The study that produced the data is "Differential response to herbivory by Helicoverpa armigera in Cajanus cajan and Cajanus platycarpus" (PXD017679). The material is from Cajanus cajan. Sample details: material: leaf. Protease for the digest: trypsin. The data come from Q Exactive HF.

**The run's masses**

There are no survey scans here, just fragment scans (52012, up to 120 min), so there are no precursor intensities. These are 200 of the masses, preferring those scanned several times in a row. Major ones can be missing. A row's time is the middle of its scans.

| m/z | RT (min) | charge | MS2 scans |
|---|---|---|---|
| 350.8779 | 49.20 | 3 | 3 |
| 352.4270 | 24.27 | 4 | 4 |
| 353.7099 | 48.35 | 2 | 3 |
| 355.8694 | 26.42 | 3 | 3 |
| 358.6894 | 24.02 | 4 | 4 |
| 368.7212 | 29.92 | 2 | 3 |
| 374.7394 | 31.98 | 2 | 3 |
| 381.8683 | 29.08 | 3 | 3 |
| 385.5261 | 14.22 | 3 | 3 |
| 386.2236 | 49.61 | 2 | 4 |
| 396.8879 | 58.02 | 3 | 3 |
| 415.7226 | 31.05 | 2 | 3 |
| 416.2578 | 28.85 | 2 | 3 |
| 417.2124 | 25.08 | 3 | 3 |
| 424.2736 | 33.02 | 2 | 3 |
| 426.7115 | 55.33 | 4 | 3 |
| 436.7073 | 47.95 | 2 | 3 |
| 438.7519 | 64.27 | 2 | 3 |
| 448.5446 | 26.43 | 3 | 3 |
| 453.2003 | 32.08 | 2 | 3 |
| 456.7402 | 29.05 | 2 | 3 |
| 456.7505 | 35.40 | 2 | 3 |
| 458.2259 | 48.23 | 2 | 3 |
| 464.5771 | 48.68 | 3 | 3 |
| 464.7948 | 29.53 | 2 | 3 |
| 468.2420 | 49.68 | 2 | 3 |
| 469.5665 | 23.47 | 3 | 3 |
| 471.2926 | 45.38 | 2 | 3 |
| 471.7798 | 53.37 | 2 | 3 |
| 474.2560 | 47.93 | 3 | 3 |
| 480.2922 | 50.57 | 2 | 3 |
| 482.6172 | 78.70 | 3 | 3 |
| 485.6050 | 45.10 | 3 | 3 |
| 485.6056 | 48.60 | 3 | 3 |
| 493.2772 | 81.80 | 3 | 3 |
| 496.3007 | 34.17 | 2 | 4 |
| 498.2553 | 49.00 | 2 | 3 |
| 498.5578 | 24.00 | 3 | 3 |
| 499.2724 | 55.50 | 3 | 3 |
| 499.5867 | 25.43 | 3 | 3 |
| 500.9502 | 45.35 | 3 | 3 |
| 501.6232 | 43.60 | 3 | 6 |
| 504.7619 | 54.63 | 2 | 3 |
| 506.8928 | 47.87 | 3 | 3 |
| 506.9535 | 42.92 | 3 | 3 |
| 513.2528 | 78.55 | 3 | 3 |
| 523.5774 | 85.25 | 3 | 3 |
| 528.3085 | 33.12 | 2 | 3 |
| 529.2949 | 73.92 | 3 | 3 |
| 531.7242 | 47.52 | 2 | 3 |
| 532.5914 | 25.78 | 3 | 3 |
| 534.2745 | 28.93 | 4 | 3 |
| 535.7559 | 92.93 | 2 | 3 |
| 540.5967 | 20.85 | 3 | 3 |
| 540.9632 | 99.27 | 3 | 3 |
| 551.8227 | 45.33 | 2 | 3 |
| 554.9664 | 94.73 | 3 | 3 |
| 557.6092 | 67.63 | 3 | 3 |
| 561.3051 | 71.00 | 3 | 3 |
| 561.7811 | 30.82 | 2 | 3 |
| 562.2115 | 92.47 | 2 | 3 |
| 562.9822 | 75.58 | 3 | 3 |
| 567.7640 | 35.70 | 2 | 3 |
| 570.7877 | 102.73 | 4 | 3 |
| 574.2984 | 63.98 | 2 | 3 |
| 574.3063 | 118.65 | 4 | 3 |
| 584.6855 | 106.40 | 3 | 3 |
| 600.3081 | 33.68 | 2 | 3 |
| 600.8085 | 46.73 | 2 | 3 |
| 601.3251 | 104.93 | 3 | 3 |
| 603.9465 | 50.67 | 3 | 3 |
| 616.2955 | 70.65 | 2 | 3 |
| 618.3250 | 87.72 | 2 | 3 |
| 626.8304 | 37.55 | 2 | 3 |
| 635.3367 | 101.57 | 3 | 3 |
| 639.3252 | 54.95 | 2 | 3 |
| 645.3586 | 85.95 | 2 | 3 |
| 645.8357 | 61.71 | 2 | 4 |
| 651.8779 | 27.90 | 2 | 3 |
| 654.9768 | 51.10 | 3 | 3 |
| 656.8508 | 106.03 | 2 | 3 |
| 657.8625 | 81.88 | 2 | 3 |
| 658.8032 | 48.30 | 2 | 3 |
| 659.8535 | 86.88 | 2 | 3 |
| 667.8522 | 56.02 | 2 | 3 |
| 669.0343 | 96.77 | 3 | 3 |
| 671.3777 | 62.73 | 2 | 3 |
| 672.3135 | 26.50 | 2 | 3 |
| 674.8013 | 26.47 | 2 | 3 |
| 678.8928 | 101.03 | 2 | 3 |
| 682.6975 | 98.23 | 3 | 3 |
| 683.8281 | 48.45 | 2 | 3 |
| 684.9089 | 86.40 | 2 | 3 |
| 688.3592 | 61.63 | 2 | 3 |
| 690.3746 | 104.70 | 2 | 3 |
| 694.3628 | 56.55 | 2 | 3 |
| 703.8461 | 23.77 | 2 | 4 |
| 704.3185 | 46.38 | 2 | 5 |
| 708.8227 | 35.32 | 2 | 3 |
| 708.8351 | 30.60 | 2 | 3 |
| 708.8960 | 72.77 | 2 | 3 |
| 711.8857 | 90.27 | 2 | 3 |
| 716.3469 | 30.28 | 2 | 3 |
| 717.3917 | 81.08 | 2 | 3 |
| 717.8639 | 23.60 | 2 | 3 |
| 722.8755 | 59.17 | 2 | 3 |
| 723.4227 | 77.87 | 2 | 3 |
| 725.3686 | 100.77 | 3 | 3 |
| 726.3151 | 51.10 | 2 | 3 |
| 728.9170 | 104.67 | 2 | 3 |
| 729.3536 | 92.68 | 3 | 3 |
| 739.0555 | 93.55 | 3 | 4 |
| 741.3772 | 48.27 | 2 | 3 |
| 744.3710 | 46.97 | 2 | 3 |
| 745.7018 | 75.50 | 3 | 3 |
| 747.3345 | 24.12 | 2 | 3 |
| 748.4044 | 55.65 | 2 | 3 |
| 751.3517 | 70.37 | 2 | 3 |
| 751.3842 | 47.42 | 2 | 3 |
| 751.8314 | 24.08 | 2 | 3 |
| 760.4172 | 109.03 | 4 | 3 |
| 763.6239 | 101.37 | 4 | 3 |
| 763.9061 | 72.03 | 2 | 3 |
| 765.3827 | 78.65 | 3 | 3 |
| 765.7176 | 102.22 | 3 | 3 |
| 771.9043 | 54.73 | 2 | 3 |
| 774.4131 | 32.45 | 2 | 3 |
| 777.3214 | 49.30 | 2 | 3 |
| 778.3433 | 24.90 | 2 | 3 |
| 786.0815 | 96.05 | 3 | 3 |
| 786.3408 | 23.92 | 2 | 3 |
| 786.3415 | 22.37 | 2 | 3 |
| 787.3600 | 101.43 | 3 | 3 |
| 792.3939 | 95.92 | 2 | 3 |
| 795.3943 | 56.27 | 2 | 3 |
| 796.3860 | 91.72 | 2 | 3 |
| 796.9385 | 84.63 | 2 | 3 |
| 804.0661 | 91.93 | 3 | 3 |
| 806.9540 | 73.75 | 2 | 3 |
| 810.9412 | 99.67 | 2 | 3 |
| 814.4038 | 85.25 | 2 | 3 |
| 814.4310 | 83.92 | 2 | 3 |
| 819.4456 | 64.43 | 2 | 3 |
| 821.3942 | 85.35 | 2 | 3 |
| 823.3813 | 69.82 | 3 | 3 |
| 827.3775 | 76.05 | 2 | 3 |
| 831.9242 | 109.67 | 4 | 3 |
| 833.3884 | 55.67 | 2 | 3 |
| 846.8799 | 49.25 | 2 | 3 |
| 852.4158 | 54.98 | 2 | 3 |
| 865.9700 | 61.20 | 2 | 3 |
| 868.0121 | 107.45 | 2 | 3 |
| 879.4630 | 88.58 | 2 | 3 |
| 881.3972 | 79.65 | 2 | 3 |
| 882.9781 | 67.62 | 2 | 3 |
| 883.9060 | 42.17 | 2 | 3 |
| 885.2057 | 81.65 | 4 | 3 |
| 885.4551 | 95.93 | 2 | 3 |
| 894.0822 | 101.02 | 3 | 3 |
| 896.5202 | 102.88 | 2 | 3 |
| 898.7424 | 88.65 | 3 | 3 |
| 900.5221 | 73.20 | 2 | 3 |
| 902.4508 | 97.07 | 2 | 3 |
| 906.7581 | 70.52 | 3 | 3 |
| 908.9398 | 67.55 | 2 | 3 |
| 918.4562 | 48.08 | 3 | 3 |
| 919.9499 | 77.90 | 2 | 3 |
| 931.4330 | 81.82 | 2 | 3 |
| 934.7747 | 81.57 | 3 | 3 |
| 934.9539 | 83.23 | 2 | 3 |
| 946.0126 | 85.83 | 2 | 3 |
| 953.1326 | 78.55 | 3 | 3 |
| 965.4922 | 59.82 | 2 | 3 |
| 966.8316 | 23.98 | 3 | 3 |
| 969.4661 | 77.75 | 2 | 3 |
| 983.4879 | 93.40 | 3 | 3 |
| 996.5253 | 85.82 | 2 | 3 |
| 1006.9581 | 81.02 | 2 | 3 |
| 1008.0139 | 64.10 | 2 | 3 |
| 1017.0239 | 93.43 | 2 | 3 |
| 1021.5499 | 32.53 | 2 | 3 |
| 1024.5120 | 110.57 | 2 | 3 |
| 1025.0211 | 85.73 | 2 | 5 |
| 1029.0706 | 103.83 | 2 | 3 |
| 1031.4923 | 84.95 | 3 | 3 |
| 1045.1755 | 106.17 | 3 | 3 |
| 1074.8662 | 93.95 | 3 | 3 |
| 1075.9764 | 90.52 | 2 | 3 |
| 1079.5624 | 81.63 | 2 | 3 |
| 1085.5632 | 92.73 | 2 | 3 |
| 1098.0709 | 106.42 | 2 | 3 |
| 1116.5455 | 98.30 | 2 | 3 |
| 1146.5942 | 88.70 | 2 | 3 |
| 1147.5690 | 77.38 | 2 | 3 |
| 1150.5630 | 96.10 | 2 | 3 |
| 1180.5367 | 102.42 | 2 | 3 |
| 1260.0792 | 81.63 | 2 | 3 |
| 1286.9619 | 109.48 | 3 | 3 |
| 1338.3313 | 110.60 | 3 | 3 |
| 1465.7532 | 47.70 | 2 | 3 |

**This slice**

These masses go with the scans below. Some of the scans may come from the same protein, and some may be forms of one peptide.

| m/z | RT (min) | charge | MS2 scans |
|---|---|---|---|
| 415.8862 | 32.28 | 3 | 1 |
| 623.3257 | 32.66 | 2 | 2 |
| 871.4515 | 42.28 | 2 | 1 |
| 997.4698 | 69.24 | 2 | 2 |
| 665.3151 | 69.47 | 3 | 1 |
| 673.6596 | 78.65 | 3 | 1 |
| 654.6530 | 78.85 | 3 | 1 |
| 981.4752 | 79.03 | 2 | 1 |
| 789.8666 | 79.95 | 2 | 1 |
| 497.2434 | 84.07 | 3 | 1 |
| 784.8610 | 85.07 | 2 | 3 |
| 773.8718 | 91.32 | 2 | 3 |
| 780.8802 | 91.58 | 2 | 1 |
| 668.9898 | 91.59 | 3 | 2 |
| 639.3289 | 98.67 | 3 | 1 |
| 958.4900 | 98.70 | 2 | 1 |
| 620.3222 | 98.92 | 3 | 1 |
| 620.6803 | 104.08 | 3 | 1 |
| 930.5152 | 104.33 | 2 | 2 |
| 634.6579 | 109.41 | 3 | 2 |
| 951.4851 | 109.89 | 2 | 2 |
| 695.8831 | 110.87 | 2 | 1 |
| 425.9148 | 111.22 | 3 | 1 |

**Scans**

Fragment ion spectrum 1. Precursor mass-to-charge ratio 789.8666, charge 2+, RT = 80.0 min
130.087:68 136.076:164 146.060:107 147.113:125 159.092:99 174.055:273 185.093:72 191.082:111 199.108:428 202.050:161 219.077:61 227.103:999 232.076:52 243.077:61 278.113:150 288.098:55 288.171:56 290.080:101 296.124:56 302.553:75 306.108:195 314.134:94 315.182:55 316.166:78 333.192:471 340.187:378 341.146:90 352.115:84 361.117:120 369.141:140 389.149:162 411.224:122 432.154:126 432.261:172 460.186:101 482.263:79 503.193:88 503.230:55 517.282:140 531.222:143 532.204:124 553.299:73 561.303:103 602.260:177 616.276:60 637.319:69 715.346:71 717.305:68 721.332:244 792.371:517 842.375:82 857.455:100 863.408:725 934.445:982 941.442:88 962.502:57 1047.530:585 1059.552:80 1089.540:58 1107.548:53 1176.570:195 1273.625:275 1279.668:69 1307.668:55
Best match: W(diox)SPELAAAC(cam)EVWK
Conf.: fairly confident
Protein: Ribulose bisphosphate carboxylase large chain (rbcL, O63094)
Ion assignments:
130.087 y1-NH3
147.113 y1
159.092 Imm-W
185.093 internal SP
191.082 a1
199.108 internal PE-CO
227.103 internal PE
232.076 internal AC(cam)
278.113 a2
288.098 b2-H2O
290.080 internal C(cam)E
296.124 internal SPE-H2O
306.108 b2
314.134 internal SPE
315.182 y2-H2O
316.166 y2-NH3
333.192 y2
340.187 internal PEL
361.117 internal AC(cam)E
389.149 internal C(cam)EV
411.224 internal PELA
432.154 internal AAC(cam)E
432.261 y3
460.186 internal AC(cam)EV
482.263 internal PELAA
532.204 b4
553.299 internal PELAAA
561.303 y4
637.319 y11 2+
721.332 y5
792.371 y6
863.408 y7
934.445 y8
1047.530 y9
1176.570 y10
1273.625 y11

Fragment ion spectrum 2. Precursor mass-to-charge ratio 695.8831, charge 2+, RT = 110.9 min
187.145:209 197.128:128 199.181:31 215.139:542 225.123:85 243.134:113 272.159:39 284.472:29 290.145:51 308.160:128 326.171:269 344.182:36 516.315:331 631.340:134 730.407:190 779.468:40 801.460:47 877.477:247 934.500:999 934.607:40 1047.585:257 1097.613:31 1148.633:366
Best match: EITLGFVDLLRD
Conf.: confident
Protein: Ribulose bisphosphate carboxylase large chain (rbcL, O63094)
Ion assignments:
215.139 a2
225.123 b2-H2O
243.134 b2
272.159 internal TLG
290.145 y2
326.171 b3-H2O
344.182 b3
516.315 y4
631.340 y5
730.407 y6
877.477 y7
934.500 y8
1047.585 y9
1148.633 y10

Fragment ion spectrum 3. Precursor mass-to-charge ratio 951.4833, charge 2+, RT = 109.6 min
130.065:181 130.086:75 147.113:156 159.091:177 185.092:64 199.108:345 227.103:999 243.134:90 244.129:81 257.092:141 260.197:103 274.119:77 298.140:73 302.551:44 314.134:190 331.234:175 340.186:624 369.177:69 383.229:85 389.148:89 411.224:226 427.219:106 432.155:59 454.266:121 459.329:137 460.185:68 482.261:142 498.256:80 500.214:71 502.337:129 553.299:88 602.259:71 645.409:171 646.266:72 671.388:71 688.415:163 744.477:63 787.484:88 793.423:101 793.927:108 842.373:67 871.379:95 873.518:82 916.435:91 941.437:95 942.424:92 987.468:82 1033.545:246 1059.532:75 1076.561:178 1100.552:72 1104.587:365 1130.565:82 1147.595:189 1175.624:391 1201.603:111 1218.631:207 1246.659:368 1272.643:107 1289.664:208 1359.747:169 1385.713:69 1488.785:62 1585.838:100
Best match: unidentified

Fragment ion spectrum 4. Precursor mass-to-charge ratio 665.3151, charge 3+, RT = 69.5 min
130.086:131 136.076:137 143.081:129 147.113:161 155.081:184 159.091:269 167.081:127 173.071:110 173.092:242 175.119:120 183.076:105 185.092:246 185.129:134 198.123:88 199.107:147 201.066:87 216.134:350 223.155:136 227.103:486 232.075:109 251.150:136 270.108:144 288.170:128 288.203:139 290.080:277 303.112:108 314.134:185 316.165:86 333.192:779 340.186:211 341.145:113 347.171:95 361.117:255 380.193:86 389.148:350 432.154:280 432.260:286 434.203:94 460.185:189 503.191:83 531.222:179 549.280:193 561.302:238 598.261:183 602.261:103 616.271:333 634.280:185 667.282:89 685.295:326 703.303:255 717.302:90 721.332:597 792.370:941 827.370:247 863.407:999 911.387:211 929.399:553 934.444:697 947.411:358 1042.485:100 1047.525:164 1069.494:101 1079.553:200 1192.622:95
Compared with scan 1, this peptide measures about 415.20 Da heavier. The peaks in common include that scan's y2, y3, y4, y5, y6, y7, y8 and y9. Moved by the same mass: that scan's b4 to 947.411 (b8 here).
Best match: EASKW(diox)SPELAAAC(cam)EVWK
Conf.: fairly confident
Protein: Ribulose bisphosphate carboxylase large chain (rbcL, O63094)
Ion assignments:
130.086 y1-NH3
143.081 internal AA
147.113 y1
159.091 Imm-W
167.081 internal SP-H2O
173.092 a2
183.076 b2-H2O
185.092 internal SP
185.129 internal LA
198.123 internal SK-H2O
199.107 internal PE-CO
216.134 internal SK
227.103 internal PE
232.075 internal AC(cam)
270.108 b3-H2O
290.080 internal C(cam)E
303.112 internal AAC(cam)
314.134 internal SPE
316.165 y2-NH3
333.192 y2
340.186 internal PEL
347.171 internal KW(diox)
361.117 internal AC(cam)E
389.148 internal C(cam)EV
432.154 internal AAC(cam)E
432.260 y3
434.203 internal SKW(diox)
460.185 internal AC(cam)EV
561.302 y4
616.271 b5-H2O
634.280 b5
703.303 b6-H2O
721.332 y5
792.370 y6
863.407 y7
929.399 b8-H2O
934.444 y8
947.411 b8
1042.485 b9-H2O
1047.525 y9

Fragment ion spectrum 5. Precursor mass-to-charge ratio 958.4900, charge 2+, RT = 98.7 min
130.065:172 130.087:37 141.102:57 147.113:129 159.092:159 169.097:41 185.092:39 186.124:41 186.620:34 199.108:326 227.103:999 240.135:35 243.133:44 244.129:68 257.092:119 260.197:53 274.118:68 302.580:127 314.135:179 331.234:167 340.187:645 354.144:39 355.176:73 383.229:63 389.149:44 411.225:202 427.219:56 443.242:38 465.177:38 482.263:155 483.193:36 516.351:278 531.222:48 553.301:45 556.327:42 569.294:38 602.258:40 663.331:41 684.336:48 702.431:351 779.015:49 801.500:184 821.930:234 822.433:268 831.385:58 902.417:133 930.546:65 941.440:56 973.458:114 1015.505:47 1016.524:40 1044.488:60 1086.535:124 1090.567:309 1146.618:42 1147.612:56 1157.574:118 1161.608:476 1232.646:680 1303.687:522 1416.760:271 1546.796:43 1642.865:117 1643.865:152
Best match: WSPELAAAC(cam)EVWK(cam)AIK
Conf.: fairly confident
Protein: Ribulose bisphosphate carboxylase large chain (rbcL, O63094)
Ion assignments:
130.087 y1-NH3
147.113 y1
159.092 Imm-W
185.092 internal SP
199.108 internal PE-CO
227.103 internal PE
243.133 internal EL
260.197 y2
274.118 b2
314.135 internal SPE
331.234 y3
340.187 internal PEL
389.149 internal C(cam)EV
411.225 internal PELA
427.219 internal SPEL
443.242 internal WK(cam)A
482.263 internal PELAA
516.351 y4
553.301 internal PELAAA
556.327 internal WK(cam)AI
684.336 b6
702.431 y5
801.500 y6
821.930 y14 2+
822.433 y14 2+ iso1
930.546 y7
1090.567 y8
1161.608 y9
1232.646 y10
1303.687 y11
1416.760 y12
1642.865 y14
1643.865 y14 iso1

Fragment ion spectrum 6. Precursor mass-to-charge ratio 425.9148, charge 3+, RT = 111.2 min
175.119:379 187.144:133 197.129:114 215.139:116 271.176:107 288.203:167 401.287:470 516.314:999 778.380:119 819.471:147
Against scan 2, this peptide measures about 115.03 Da lighter. Moved by the same mass: that scan's y2 to 175.119 (y1 here), y4 to 401.287 (y3 here), y5 to 516.314 (y4 here), y8 to 819.471 (y7 here).
Best match: EITLGFVDLLR
Conf.: confident
Protein: Ribulose bisphosphate carboxylase large chain (rbcL, O63094)
Ion assignments:
175.119 y1
215.139 a2
271.176 y2-NH3
288.203 y2
401.287 y3
516.314 y4
819.471 y7

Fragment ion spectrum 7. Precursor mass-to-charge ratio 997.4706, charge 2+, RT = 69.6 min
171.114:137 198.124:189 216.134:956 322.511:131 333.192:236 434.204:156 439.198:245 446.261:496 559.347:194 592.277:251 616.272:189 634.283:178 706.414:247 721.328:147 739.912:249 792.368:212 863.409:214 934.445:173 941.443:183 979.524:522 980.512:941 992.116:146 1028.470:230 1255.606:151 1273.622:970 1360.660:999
Best match: EASKW(diox)SPELAAAC(cam)EVWK
Conf.: doubtful
Protein: Ribulose bisphosphate carboxylase large chain (rbcL, O63094), if the peptide is right
Ion assignments:
333.192 y2
434.204 internal SKW(diox)
616.272 b5-H2O
634.283 b5
792.368 y6
863.409 y7
934.445 y8
1255.606 b12-H2O
1360.660 y12

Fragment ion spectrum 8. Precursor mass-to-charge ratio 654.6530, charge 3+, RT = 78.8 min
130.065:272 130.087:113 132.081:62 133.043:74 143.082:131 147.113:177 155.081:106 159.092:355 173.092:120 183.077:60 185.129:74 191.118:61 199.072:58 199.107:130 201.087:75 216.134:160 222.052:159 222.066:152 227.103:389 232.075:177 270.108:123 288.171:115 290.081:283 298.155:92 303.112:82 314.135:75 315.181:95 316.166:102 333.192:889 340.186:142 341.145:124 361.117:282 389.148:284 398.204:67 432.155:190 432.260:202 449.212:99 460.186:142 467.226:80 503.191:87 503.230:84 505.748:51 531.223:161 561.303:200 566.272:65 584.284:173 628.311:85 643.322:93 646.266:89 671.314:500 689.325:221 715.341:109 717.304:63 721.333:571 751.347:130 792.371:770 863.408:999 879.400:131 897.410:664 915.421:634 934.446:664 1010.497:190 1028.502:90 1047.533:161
Compared with scan 4, this peptide measures about 31.99 Da lighter. Recurring here: scan 4's y2, y3, y4, y5, y6, y7, y8 and y9. Shifted by that mass: that scan's b8 to 915.421.
Best match: EASKWSPELAAAC(cam)EVWK
Conf.: confident
Protein: Ribulose bisphosphate carboxylase large chain (rbcL, O63094)
Ion assignments:
130.087 y1-NH3
133.043 Imm-C(cam)
143.082 internal AA
147.113 y1
159.092 Imm-W
173.092 a2
183.077 b2-H2O
185.129 internal LA
199.107 internal PE-CO
201.087 b2
216.134 internal SK
227.103 internal PE
232.075 internal AC(cam)
270.108 b3-H2O
290.081 internal C(cam)E
303.112 internal AAC(cam)
314.135 internal SPE
315.181 y2-H2O
316.166 y2-NH3
333.192 y2
340.186 internal PEL
361.117 internal AC(cam)E
389.148 internal C(cam)EV
398.204 b4-H2O
432.155 internal AAC(cam)E
432.260 y3
449.212 b8-H2O 2+
460.186 internal AC(cam)EV
505.748 b9-H2O 2+
561.303 y4
584.284 b5-H2O
628.311 y11-H2O 2+
671.314 b6-H2O
689.325 b6
721.333 y5
792.371 y6
863.408 y7
897.410 b8-H2O
915.421 b8
934.446 y8
1010.497 b9-H2O
1028.502 b9
1047.533 y9

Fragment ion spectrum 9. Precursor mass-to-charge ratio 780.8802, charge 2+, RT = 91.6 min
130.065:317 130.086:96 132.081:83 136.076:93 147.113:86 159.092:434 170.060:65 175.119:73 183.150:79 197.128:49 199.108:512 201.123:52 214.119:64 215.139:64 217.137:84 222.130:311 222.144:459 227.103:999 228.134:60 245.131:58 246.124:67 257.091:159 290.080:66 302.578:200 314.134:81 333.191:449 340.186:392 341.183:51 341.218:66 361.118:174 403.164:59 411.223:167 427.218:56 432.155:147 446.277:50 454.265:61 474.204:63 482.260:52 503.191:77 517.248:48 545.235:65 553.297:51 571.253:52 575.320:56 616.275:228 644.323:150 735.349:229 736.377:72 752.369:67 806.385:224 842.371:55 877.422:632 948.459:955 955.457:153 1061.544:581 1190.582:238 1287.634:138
Compared with scan 5, the neutral mass is about 355.22 Da lighter. Shared peaks include that scan's y1. Moved by the same mass: scan 5's y7 to 575.320 (y4 here), y8 to 735.349 (y5 here), y9 to 806.385 (y6 here), y10 to 877.422 (y7 here), y11 to 948.459 (y8 here).
Best match: WSPELAAAC(cam)E(me)VWK
Conf.: leaning
Protein: Ribulose bisphosphate carboxylase large chain (rbcL, O63094), if the peptide is right
Ion assignments:
130.086 y1-NH3
147.113 y1
159.092 Imm-W
199.108 internal PE-CO
214.119 internal AAA
227.103 internal PE
246.124 a2
314.134 internal SPE
333.191 y2
340.186 internal PEL
403.164 internal C(cam)E(me)V
411.223 internal PELA
427.218 internal SPEL
474.204 internal AC(cam)E(me)V
482.260 internal PELAA
553.297 internal PELAAA
575.320 y4
644.323 y11 2+
735.349 y5
806.385 y6
877.422 y7
948.459 y8
1061.544 y9
1190.582 y10
1287.634 y11

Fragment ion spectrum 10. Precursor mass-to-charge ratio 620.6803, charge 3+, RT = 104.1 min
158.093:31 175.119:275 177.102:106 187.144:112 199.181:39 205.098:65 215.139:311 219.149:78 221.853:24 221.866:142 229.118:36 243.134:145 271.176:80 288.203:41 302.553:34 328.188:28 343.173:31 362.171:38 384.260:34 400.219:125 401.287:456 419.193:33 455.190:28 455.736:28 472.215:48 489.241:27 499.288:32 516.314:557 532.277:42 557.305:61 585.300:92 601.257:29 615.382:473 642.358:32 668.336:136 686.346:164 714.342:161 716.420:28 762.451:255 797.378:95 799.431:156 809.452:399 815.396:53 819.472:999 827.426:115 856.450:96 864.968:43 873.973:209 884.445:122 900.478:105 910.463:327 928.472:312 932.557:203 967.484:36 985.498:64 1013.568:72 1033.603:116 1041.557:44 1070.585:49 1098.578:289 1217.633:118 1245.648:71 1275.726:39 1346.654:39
Against scan 6, this peptide measures about 584.30 Da heavier. Shared peaks include that scan's y1, y2, y3, y4 and y7.
Best match: LEGEREITLGFVDLLR
Conf.: confident
Protein: Ribulose bisphosphate carboxylase large chain (rbcL, O63094)
Ion assignments:
158.093 y1-NH3
175.119 y1
177.102 internal GF-CO
205.098 internal GF
215.139 a2
229.118 internal DL
243.134 b2
271.176 y2-NH3
288.203 y2
328.188 internal VDL
343.173 internal GER
362.171 internal FVD
384.260 y3-NH3
401.287 y3
419.193 internal GFVD
455.736 b8-H2O 2+
472.215 internal EGER
499.288 y4-NH3
516.314 y4
557.305 a5
585.300 b5
615.382 y5
686.346 a6
714.342 b6
716.420 y12 2+
762.451 y6
799.431 a7
809.452 y14 2+
819.472 y7
827.426 b7
864.968 y15-H2O 2+
873.973 y15 2+
900.478 a8
910.463 b8-H2O
928.472 b8
932.557 y8
1013.568 a9
1033.603 y9
1041.557 b9
1070.585 a10
1098.578 b10
1245.648 b11
1275.726 y11

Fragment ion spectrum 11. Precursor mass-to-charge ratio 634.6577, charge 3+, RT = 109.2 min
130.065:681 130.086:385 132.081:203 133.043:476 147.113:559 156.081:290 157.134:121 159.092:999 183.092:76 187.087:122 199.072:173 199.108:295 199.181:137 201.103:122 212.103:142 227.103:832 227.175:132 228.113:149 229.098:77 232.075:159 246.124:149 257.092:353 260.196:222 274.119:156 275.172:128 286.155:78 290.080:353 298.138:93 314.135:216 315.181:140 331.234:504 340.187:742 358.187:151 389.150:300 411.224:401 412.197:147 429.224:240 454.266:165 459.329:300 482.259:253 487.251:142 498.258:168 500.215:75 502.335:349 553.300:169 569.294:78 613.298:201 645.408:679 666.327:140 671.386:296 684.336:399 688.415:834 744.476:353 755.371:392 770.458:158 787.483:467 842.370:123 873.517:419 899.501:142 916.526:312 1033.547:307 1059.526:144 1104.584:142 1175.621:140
Relative to scan 5, this peptide measures about 14.01 Da lighter. Shared peaks include scan 5's b2, b6, y1, y2 and y3. Moved by the same mass: that scan's y4 to 502.335, y5 to 688.415, y6 to 787.483, y7 to 916.526.
Best match: WSPELAAAC(cam)EVWK(carb)AIK
Conf.: fairly confident
Protein: Ribulose bisphosphate carboxylase large chain (rbcL, O63094)
Ion assignments:
130.086 y1-NH3
133.043 Imm-C(cam)
147.113 y1
159.092 Imm-W
246.124 a2
260.196 y2
274.119 b2
314.135 internal SPE
331.234 y3
340.187 internal PEL
389.150 internal C(cam)EV
411.224 internal PELA
429.224 internal WK(carb)A
482.259 internal PELAA
500.215 b4
502.335 y4
553.300 internal PELAAA
613.298 b5
666.327 b6-H2O
671.386 y5-NH3
684.336 b6
688.415 y5
755.371 b7
770.458 y6-NH3
787.483 y6
899.501 y7-NH3
916.526 y7
1059.526 y8-NH3

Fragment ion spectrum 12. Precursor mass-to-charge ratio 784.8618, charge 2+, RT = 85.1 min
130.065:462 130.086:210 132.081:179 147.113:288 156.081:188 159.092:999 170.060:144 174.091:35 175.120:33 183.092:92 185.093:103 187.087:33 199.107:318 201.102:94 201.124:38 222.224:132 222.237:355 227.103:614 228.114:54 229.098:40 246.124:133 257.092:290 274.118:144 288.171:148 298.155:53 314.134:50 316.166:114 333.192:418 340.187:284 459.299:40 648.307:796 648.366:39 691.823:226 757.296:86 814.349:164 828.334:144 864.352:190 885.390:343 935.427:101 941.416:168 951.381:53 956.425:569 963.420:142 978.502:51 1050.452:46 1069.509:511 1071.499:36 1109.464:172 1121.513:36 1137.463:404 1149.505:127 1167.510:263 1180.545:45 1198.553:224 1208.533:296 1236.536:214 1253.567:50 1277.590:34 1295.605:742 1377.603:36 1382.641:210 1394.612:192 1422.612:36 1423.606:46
Compared with scan 5, this peptide measures about 347.26 Da lighter. Shared peaks include scan 5's b2 and y1. Shifted by that mass: scan 5's y9 to 814.349 (y6 here), y10 to 885.390 (y7 here), y11 to 956.425 (y8 here), y12 to 1069.509 (y9 here), y14 to 1295.605 (y11 here).
Best match: WSPELAAAC(cam)EVWK with a sodium ion in place of a proton (+21.982 Da) (unlocalised)
Conf.: fairly confident
Protein: Ribulose bisphosphate carboxylase large chain (rbcL, O63094)
Ion assignments:
130.086 y1-NH3
147.113 y1
159.092 Imm-W
185.093 internal SP
199.107 internal PE-CO
227.103 internal PE
246.124 a2
274.118 b2
314.134 internal SPE
316.166 y2-NH3
333.192 y2
340.187 internal PEL
648.307 y11 2+
691.823 y12 2+
814.349 y6
885.390 y7
956.425 y8
1069.509 y9
1109.464 a10
1137.463 b10
1180.545 y10-H2O
1198.553 y10
1208.533 a11
1236.536 b11
1277.590 y11-H2O
1295.605 y11
1382.641 y12
1394.612 a12
1422.612 b12
1423.606 b12 iso1

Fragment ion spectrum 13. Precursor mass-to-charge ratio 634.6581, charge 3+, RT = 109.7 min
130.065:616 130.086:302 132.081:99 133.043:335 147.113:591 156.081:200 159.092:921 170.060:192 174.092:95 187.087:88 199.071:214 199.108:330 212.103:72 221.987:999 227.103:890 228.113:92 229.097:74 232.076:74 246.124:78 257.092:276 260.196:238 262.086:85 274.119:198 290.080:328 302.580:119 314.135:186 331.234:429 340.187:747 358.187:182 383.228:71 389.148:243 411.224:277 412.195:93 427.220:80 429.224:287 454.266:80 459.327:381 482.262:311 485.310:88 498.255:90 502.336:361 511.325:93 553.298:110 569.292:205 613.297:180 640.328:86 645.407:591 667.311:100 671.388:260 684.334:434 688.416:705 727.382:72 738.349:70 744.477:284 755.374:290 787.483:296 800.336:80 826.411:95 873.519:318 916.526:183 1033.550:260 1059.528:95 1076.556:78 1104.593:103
The same precursor as scan 11. The peaks in common include that scan's b7, y1, y2, y3, y4, y5, y6 and y7.
Best match: WSPELAAAC(cam)EVWK(carb)AIK
Conf.: fairly confident
Protein: Ribulose bisphosphate carboxylase large chain (rbcL, O63094)
Ion assignments:
130.086 y1-NH3
133.043 Imm-C(cam)
147.113 y1
159.092 Imm-W
246.124 a2
260.196 y2
274.119 b2
314.135 internal SPE
331.234 y3
340.187 internal PEL
389.148 internal C(cam)EV
411.224 internal PELA
427.220 internal SPEL
429.224 internal WK(carb)A
482.262 internal PELAA
485.310 y4-NH3
502.336 y4
553.298 internal PELAAA
613.297 b5
671.388 y5-NH3
684.334 b6
688.416 y5
727.382 a7
755.374 b7
787.483 y6
826.411 b8
916.526 y7
1059.528 y8-NH3
1076.556 y8

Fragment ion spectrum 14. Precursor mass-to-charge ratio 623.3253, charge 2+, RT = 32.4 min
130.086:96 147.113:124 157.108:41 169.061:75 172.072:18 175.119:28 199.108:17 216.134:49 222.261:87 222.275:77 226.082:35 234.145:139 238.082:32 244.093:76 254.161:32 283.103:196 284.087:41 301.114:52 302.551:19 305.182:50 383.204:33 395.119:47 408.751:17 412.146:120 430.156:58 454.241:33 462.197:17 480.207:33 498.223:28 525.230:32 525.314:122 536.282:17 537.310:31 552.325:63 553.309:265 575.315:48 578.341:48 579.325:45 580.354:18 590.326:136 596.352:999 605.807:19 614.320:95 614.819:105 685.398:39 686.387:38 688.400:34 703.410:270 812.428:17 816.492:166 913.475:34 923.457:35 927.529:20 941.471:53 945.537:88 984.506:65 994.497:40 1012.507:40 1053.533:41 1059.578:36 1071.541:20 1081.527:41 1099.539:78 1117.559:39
Best match: EGNEIIREASK
Conf.: confident
Protein: Ribulose bisphosphate carboxylase large chain (rbcL, O63094)
Ion assignments:
130.086 y1-NH3
147.113 y1
169.061 b2-H2O
172.072 internal GN
216.134 y2-H2O
226.082 internal NE-H2O
234.145 y2
244.093 internal NE
283.103 b3-H2O
284.087 b3-NH3
301.114 b3
305.182 y3
408.751 y7 2+
412.146 b4-H2O
430.156 b4
525.230 b5-H2O
590.326 y5
614.320 precursor-H2O 2+
614.819 precursor-NH3 2+
685.398 y6-H2O
686.387 y6-NH3
703.410 y6
812.428 b7
816.492 y7
913.475 a8
923.457 b8-H2O
927.529 y8-H2O
941.471 b8
945.537 y8
984.506 a9
994.497 b9-H2O
1012.507 b9
1059.578 y9
1071.541 a10
1081.527 b10-H2O
1099.539 b10

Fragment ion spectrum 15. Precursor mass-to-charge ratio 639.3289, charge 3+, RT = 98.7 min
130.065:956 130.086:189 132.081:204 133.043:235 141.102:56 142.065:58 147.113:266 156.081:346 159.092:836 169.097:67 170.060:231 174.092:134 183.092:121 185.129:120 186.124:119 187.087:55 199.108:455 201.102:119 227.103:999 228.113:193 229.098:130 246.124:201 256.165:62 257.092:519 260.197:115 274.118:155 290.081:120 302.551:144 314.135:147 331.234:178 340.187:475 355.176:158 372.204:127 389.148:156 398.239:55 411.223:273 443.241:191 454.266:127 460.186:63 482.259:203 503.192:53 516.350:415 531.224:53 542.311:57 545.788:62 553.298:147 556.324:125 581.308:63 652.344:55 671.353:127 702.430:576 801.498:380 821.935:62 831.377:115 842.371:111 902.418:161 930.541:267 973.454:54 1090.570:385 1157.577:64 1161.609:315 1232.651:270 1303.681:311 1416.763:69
The same neutral mass as scan 5, at another charge and at about the same time. Recurring here: scan 5's y6, y7, y8, y9, y10, y11, y12 and y14 2+.
Best match: WSPELAAAC(cam)EVWK(cam)AIK
Conf.: fairly confident
Protein: Ribulose bisphosphate carboxylase large chain (rbcL, O63094)
Ion assignments:
130.086 y1-NH3
133.043 Imm-C(cam)
147.113 y1
159.092 Imm-W
246.124 a2
256.165 internal LAA
260.197 y2
274.118 b2
314.135 internal SPE
331.234 y3
340.187 internal PEL
389.148 internal C(cam)EV
411.223 internal PELA
443.241 internal WK(cam)A
460.186 internal AC(cam)EV
482.259 internal PELAA
516.350 y4
542.311 internal VWK(cam)A
545.788 y8 2+
553.298 internal PELAAA
556.324 internal WK(cam)AI
581.308 y9 2+
652.344 y11 2+
702.430 y5
801.498 y6
821.935 y14 2+
930.541 y7
1090.570 y8
1161.609 y9
1232.651 y10
1303.681 y11
1416.763 y12

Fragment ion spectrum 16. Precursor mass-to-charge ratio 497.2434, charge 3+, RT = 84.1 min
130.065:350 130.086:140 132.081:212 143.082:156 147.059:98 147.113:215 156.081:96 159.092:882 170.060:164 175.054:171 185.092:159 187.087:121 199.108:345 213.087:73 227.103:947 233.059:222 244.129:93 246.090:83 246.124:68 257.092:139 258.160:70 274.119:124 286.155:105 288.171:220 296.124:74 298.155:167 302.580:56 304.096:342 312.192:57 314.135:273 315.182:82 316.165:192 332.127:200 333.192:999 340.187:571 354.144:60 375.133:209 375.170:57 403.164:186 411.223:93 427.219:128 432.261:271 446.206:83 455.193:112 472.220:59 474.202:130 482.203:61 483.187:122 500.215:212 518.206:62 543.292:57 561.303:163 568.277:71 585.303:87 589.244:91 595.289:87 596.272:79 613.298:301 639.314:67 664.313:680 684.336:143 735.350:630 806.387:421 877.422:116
Against scan 12, this peptide measures about 79.00 Da lighter. Recurring here: that scan's b2, y1 and y2. Moved by the same mass: that scan's y6 to 735.350, y7 to 806.387, y8 to 877.422.
Best match: WSPELAAACEVWK
Conf.: confident
Protein: Ribulose bisphosphate carboxylase large chain (rbcL, O63094)
Ion assignments:
130.086 y1-NH3
143.082 internal AA
147.059 internal AC-CO
147.113 y1
159.092 Imm-W
175.054 internal AC
185.092 internal SP
199.108 internal PE-CO
227.103 internal PE
233.059 internal CE
246.090 internal AAC
246.124 a2
258.160 internal VW-CO
274.119 b2
286.155 internal VW
296.124 internal SPE-H2O
304.096 internal ACE
314.135 internal SPE
315.182 y2-H2O
316.165 y2-NH3
332.127 internal CEV
333.192 y2
340.187 internal PEL
375.133 internal AACE
403.164 internal ACEV
411.223 internal PELA
427.219 internal SPEL
432.261 y3
472.220 a4
482.203 b4-H2O
500.215 b4
518.206 internal CEVW
543.292 y4-H2O
561.303 y4
585.303 a5
595.289 b5-H2O
613.298 b5
664.313 y5
684.336 b6
735.350 y6
806.387 y7
877.422 y8

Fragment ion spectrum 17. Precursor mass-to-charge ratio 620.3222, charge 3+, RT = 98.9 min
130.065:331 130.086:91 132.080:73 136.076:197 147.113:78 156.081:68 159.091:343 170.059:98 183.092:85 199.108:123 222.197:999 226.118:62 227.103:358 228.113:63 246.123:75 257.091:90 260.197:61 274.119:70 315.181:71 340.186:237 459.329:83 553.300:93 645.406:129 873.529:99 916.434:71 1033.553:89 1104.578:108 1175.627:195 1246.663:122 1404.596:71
Against scan 15, this peptide measures about 57.02 Da lighter. Shared peaks include scan 15's b2, y1 and y2. Shifted by that mass: scan 15's y4 to 459.329, y5 to 645.406, y7 to 873.529, y8 to 1033.553, y9 to 1104.578.
Best match: WSPELAAAC(cam)EVWKAIK
Conf.: confident
Protein: Ribulose bisphosphate carboxylase large chain (rbcL, O63094)
Ion assignments:
130.086 y1-NH3
147.113 y1
159.091 Imm-W
246.123 a2
260.197 y2
274.119 b2
340.186 internal PEL
459.329 y4
553.300 internal PELAAA
645.406 y5
873.529 y7
1033.553 y8
1104.578 y9
1175.627 y10
1246.663 y11

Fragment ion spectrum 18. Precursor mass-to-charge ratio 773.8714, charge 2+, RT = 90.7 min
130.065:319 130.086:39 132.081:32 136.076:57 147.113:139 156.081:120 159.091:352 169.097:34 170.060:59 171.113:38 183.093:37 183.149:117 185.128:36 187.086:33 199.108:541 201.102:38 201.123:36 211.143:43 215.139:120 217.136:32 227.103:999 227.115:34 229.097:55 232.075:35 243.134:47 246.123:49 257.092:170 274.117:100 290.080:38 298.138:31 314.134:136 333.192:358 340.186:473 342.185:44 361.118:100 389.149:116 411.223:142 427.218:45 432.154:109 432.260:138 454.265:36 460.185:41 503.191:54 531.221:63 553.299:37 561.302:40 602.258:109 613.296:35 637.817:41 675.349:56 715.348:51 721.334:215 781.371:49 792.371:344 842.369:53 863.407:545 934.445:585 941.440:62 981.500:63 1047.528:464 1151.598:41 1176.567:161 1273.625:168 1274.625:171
Compared with scan 16, this peptide measures about 57.02 Da heavier. Shared peaks include scan 16's b2, b5, y1, y2, y3 and y4. Shifted by that mass: scan 16's y5 to 721.334, y6 to 792.371, y7 to 863.407, y8 to 934.445.
Best match: WSPELAAAC(cam)EVWK
Conf.: confident
Protein: Ribulose bisphosphate carboxylase large chain (rbcL, O63094)
Ion assignments:
130.086 y1-NH3
147.113 y1
159.091 Imm-W
185.128 internal LA
199.108 internal PE-CO
215.139 internal EL-CO
227.103 internal PE
232.075 internal AC(cam)
243.134 internal EL
246.123 a2
274.117 b2
290.080 internal C(cam)E
314.134 internal SPE
333.192 y2
340.186 internal PEL
361.118 internal AC(cam)E
389.149 internal C(cam)EV
411.223 internal PELA
427.218 internal SPEL
432.154 internal AAC(cam)E
432.260 y3
460.185 internal AC(cam)EV
553.299 internal PELAAA
561.302 y4
613.296 b5
721.334 y5
792.371 y6
863.407 y7
934.445 y8
1047.528 y9
1176.567 y10
1273.625 y11
1274.625 y11 iso1

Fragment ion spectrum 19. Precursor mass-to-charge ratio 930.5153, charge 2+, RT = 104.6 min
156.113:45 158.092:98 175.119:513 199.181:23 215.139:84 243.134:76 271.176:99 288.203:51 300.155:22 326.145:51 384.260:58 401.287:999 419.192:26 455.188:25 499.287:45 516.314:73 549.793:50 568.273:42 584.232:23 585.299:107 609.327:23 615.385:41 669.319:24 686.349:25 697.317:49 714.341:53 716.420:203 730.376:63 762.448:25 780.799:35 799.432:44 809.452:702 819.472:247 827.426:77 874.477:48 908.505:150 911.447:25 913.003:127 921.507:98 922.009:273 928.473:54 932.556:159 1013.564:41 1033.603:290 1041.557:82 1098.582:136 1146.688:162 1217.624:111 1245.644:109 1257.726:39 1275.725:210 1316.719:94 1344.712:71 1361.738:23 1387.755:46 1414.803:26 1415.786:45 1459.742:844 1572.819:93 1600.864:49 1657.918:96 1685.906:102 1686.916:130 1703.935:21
The same neutral mass as scan 10, in a different charge state. The peaks in common include scan 10's y5, y6, y7, y8, y9, y11, y12 2+ and y14 2+.
Best match: LEGEREITLGFVDLLR
Conf.: confident
Protein: Ribulose bisphosphate carboxylase large chain (rbcL, O63094)
Ion assignments:
158.092 y1-NH3
175.119 y1
215.139 a2
243.134 b2
271.176 y2-NH3
288.203 y2
300.155 b3
384.260 y3-NH3
401.287 y3
419.192 internal GFVD
499.287 y4-NH3
516.314 y4
549.793 b10 2+
568.273 b5-NH3
585.299 b5
615.385 y5
686.349 a6
697.317 b6-NH3
714.341 b6
716.420 y12 2+
730.376 b13 2+
762.448 y6
799.432 a7
809.452 y14 2+
819.472 y7
827.426 b7
911.447 b8-NH3
921.507 precursor-H2O 2+
922.009 precursor-NH3 2+
928.473 b8
932.556 y8
1013.564 a9
1033.603 y9
1041.557 b9
1098.582 b10
1146.688 y10
1245.644 b11
1257.726 y11-H2O
1275.725 y11
1316.719 a12
1344.712 b12
1414.803 y12-NH3
1459.742 b13
1572.819 b14
1600.864 y14-NH3
1657.918 a15
1685.906 b15
1686.916 b15 iso1

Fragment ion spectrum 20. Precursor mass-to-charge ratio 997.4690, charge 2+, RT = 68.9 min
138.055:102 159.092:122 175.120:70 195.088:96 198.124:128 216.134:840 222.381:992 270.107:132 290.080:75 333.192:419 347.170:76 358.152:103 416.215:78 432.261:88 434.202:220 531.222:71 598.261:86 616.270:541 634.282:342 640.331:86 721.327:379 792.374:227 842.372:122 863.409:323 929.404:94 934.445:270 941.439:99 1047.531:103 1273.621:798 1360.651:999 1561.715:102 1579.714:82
Same neutral mass as scan 4, in a different charge state. The peaks in common include scan 4's b5, y2, y3, y6, y7, y8 and y9.
Best match: EASKW(diox)SPELAAAC(cam)EVWK
Conf.: fairly confident
Protein: Ribulose bisphosphate carboxylase large chain (rbcL, O63094)
Ion assignments:
159.092 Imm-W
198.124 internal SK-H2O
216.134 internal SK
270.107 b3-H2O
290.080 internal C(cam)E
333.192 y2
347.170 internal KW(diox)
416.215 b4
432.261 y3
434.202 internal SKW(diox)
616.270 b5-H2O
634.282 b5
721.327 b6
792.374 y6
863.409 y7
929.404 b8-H2O
934.445 y8
1047.531 y9
1273.621 b12
1360.651 y12
1561.715 y13-NH3

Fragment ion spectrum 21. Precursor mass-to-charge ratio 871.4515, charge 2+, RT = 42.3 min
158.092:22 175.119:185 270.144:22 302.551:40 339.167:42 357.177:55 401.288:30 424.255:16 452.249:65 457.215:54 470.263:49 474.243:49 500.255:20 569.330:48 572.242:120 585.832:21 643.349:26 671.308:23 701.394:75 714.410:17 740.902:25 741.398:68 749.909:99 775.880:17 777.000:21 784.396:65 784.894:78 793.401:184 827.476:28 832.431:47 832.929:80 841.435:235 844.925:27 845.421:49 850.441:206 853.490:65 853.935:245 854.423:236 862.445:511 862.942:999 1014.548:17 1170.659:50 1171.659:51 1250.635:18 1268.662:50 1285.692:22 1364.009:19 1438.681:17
Best match: NEGRDLAREGNEIIR
Conf.: fairly confident
Protein: Ribulose bisphosphate carboxylase large chain (rbcL, O63094)
Ion assignments:
158.092 y1-NH3
175.119 y1
339.167 internal NEI-H2O
357.177 internal NEI
401.288 y3
457.215 b4
470.263 internal NEII
572.242 b5
585.832 y10 2+
643.349 y11 2+
671.308 b12 2+
701.394 y6
740.902 y13-H2O 2+
741.398 y13-NH3 2+
749.909 y13 2+
775.880 b14-NH3 2+
784.396 b14 2+
784.894 b14 2+ iso1
862.445 precursor-H2O 2+
862.942 precursor-NH3 2+
1170.659 y10
1171.659 y10 iso1
1268.662 y11-NH3
1285.692 y11

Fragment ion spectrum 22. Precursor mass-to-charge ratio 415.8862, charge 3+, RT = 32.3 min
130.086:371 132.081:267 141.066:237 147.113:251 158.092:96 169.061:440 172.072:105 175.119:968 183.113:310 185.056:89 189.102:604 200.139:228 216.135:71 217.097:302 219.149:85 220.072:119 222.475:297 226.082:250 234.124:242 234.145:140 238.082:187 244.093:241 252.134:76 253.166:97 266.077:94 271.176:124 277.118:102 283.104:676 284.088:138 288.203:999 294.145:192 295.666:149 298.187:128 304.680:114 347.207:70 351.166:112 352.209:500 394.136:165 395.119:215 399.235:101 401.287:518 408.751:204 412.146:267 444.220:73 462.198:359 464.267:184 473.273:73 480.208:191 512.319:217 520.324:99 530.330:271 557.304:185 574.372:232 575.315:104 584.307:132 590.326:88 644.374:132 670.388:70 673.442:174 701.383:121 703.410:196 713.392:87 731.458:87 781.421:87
The same neutral mass as scan 14, in a different charge state and at about the same time. Shared peaks include scan 14's y1, y2, y5, y6 and y7 2+.
Best match: EGNEIIREASK
Conf.: confident
Protein: Ribulose bisphosphate carboxylase large chain (rbcL, O63094)
Ion assignments:
130.086 y1-NH3
147.113 y1
169.061 b2-H2O
216.135 y2-H2O
234.145 y2
283.104 b3-H2O
284.088 b3-NH3
295.666 y5 2+
352.209 y6 2+
399.235 internal IRE
408.751 y7 2+
412.146 b4-H2O
444.220 internal REAS
464.267 y8-H2O 2+
473.273 y8 2+
512.319 internal EIIR
590.326 y5
703.410 y6

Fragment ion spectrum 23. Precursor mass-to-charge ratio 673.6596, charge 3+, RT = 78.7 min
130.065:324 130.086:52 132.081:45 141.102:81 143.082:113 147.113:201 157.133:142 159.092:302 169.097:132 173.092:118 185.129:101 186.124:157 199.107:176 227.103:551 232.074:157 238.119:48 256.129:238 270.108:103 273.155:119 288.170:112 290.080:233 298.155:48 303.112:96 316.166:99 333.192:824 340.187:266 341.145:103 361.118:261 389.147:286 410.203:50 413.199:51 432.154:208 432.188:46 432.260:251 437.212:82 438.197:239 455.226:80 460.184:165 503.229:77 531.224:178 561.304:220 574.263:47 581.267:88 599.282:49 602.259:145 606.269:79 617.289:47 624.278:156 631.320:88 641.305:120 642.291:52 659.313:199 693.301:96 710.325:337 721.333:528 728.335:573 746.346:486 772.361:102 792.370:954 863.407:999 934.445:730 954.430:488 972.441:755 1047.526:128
Against scan 8, the neutral mass is about 57.02 Da heavier. Shared peaks include scan 8's y2, y3, y4, y5, y6, y7, y8 and y9. Moved by the same mass: that scan's b6 to 746.346, b8 to 972.441.
Best match: EASK(cam)WSPELAAAC(cam)EVWK
Conf.: leaning
Protein: Ribulose bisphosphate carboxylase large chain (rbcL, O63094), if the peptide is right
Ion assignments:
130.086 y1-NH3
143.082 internal AA
147.113 y1
157.133 internal LA-CO
159.092 Imm-W
173.092 a2
185.129 internal LA
199.107 internal PE-CO
227.103 internal PE
232.074 internal AC(cam)
270.108 b3-H2O
273.155 internal SK(cam)
290.080 internal C(cam)E
303.112 internal AAC(cam)
316.166 y2-NH3
333.192 y2
340.187 internal PEL
361.118 internal AC(cam)E
389.147 internal C(cam)EV
413.199 b7-H2O 2+
432.154 internal AAC(cam)E
432.260 y3
455.226 b4-H2O
460.184 internal AC(cam)EV
561.304 y4
631.320 a5
641.305 b5-H2O
642.291 b5-NH3
659.313 b5
721.333 y5
728.335 b6-H2O
746.346 b6
792.370 y6
863.407 y7
934.445 y8
954.430 b8-H2O
972.441 b8
1047.526 y9

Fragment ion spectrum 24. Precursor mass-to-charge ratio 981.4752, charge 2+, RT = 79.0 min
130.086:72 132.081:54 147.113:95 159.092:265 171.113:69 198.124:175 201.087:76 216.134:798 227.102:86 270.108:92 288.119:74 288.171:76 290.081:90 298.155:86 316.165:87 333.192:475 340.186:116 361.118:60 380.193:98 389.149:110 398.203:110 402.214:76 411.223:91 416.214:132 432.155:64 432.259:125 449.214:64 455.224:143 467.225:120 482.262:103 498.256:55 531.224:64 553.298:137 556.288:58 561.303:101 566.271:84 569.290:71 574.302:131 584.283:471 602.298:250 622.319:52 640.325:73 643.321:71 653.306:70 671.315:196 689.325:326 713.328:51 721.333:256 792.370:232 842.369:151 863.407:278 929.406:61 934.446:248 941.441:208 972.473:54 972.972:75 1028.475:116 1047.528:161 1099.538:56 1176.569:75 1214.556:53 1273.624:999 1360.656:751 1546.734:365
Same neutral mass as scan 8, at another charge and at about the same time. Shared peaks include scan 8's y2, y3, y4, y5, y6, y7, y8 and y9.
Best match: EASKWSPELAAAC(cam)EVWK
Conf.: confident
Protein: Ribulose bisphosphate carboxylase large chain (rbcL, O63094)
Ion assignments:
130.086 y1-NH3
147.113 y1
159.092 Imm-W
198.124 internal SK-H2O
201.087 b2
216.134 internal SK
227.102 internal PE
270.108 b3-H2O
288.119 b3
290.081 internal C(cam)E
316.165 y2-NH3
333.192 y2
340.186 internal PEL
361.118 internal AC(cam)E
389.149 internal C(cam)EV
398.203 b4-H2O
402.214 internal SKW
411.223 internal PELA
416.214 b4
432.155 internal AAC(cam)E
432.259 y3
482.262 internal PELAA
553.298 internal PELAAA
561.303 y4
574.302 a5
584.283 b5-H2O
602.298 b5
671.315 b6-H2O
689.325 b6
721.333 y5
792.370 y6
863.407 y7
934.446 y8
972.473 precursor-H2O 2+
972.972 precursor-H2O 2+ iso1
1047.528 y9
1099.538 b10
1176.569 y10
1273.624 y11
1360.656 y12
1546.734 y13

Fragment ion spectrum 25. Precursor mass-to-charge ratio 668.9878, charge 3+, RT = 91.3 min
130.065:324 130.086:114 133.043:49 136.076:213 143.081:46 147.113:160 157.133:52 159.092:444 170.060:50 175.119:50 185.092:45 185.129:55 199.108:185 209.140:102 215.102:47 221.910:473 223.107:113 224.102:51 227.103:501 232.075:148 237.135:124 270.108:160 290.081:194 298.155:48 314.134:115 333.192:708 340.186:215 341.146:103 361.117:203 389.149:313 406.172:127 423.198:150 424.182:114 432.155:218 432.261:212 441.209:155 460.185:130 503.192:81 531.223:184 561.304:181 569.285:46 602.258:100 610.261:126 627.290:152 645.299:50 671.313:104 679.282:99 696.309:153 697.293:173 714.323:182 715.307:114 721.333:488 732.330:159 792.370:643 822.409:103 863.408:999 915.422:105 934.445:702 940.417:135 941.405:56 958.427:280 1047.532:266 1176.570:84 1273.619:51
Against scan 8, the neutral mass is about 43.00 Da heavier. Recurring here: scan 8's y2, y3, y4, y5, y6, y7, y8 and y9. Moved by the same mass: scan 8's b6 to 732.330, b8 to 958.427.
Best match: EASK(carb)WSPELAAAC(cam)EVWK
Conf.: fairly confident
Protein: Ribulose bisphosphate carboxylase large chain (rbcL, O63094)
Ion assignments:
130.086 y1-NH3
133.043 Imm-C(cam)
143.081 internal AA
147.113 y1
157.133 internal LA-CO
159.092 Imm-W
185.092 internal SP
185.129 internal LA
199.108 internal PE-CO
227.103 internal PE
232.075 internal AC(cam)
270.108 b3-H2O
290.081 internal C(cam)E
314.134 internal SPE
333.192 y2
340.186 internal PEL
361.117 internal AC(cam)E
389.149 internal C(cam)EV
423.198 y7-H2O 2+
432.155 internal AAC(cam)E
432.261 y3
441.209 b4-H2O
460.185 internal AC(cam)EV
561.304 y4
627.290 b5-H2O
645.299 b5
714.323 b6-H2O
715.307 b6-NH3
721.333 y5
732.330 b6
792.370 y6
863.408 y7
934.445 y8
940.417 b8-H2O
941.405 b8-NH3
958.427 b8
1047.532 y9
1176.570 y10
1273.619 y11

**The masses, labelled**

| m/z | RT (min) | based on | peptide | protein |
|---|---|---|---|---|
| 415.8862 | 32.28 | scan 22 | EGNEIIREASK | rbcL |
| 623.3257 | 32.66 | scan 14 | EGNEIIREASK | rbcL |
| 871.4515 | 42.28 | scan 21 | NEGRDLAREGNEIIR | rbcL |
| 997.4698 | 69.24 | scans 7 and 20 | EASKW(diox)SPELAAAC(cam)EVWK | rbcL |
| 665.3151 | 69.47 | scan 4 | EASKW(diox)SPELAAAC(cam)EVWK | rbcL |
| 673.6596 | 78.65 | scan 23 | EASK(cam)WSPELAAAC(cam)EVWK (uncertain) | rbcL, if the peptide is right |
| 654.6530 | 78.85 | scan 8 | EASKWSPELAAAC(cam)EVWK | rbcL |
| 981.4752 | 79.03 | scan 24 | EASKWSPELAAAC(cam)EVWK | rbcL |
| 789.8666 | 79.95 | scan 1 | W(diox)SPELAAAC(cam)EVWK | rbcL |
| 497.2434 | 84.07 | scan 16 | WSPELAAACEVWK | rbcL |
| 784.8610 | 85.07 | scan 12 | WSPELAAAC(cam)EVWK + a sodium ion in place of a proton (+21.982 Da) (site open) | rbcL |
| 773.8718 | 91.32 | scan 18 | WSPELAAAC(cam)EVWK | rbcL |
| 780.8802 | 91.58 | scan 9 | WSPELAAAC(cam)E(me)VWK (uncertain) | rbcL, if the peptide is right |
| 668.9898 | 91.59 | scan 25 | EASK(carb)WSPELAAAC(cam)EVWK | rbcL |
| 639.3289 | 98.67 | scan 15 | WSPELAAAC(cam)EVWK(cam)AIK | rbcL |
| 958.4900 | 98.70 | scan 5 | WSPELAAAC(cam)EVWK(cam)AIK | rbcL |
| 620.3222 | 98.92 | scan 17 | WSPELAAAC(cam)EVWKAIK | rbcL |
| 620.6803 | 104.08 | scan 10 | LEGEREITLGFVDLLR | rbcL |
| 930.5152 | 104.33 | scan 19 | LEGEREITLGFVDLLR | rbcL |
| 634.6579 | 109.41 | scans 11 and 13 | WSPELAAAC(cam)EVWK(carb)AIK | rbcL |
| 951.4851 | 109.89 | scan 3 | unknown | - |
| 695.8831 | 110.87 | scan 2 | EITLGFVDLLRD | rbcL |
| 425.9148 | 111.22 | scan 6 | EITLGFVDLLR | rbcL |

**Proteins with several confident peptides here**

- Scans 1, 2, 4, 5, 6, 8, 10, 11, 12, 13, 14, 15, 16, 17, 18, 19, 20, 21, 22, 24 and 25: 8 peptides of Ribulose bisphosphate carboxylase large chain (rbcL, O63094). These scans cover residues 335-351 and 432-466 of its 473 residues. Scans 7, 9 and 23 may belong here too.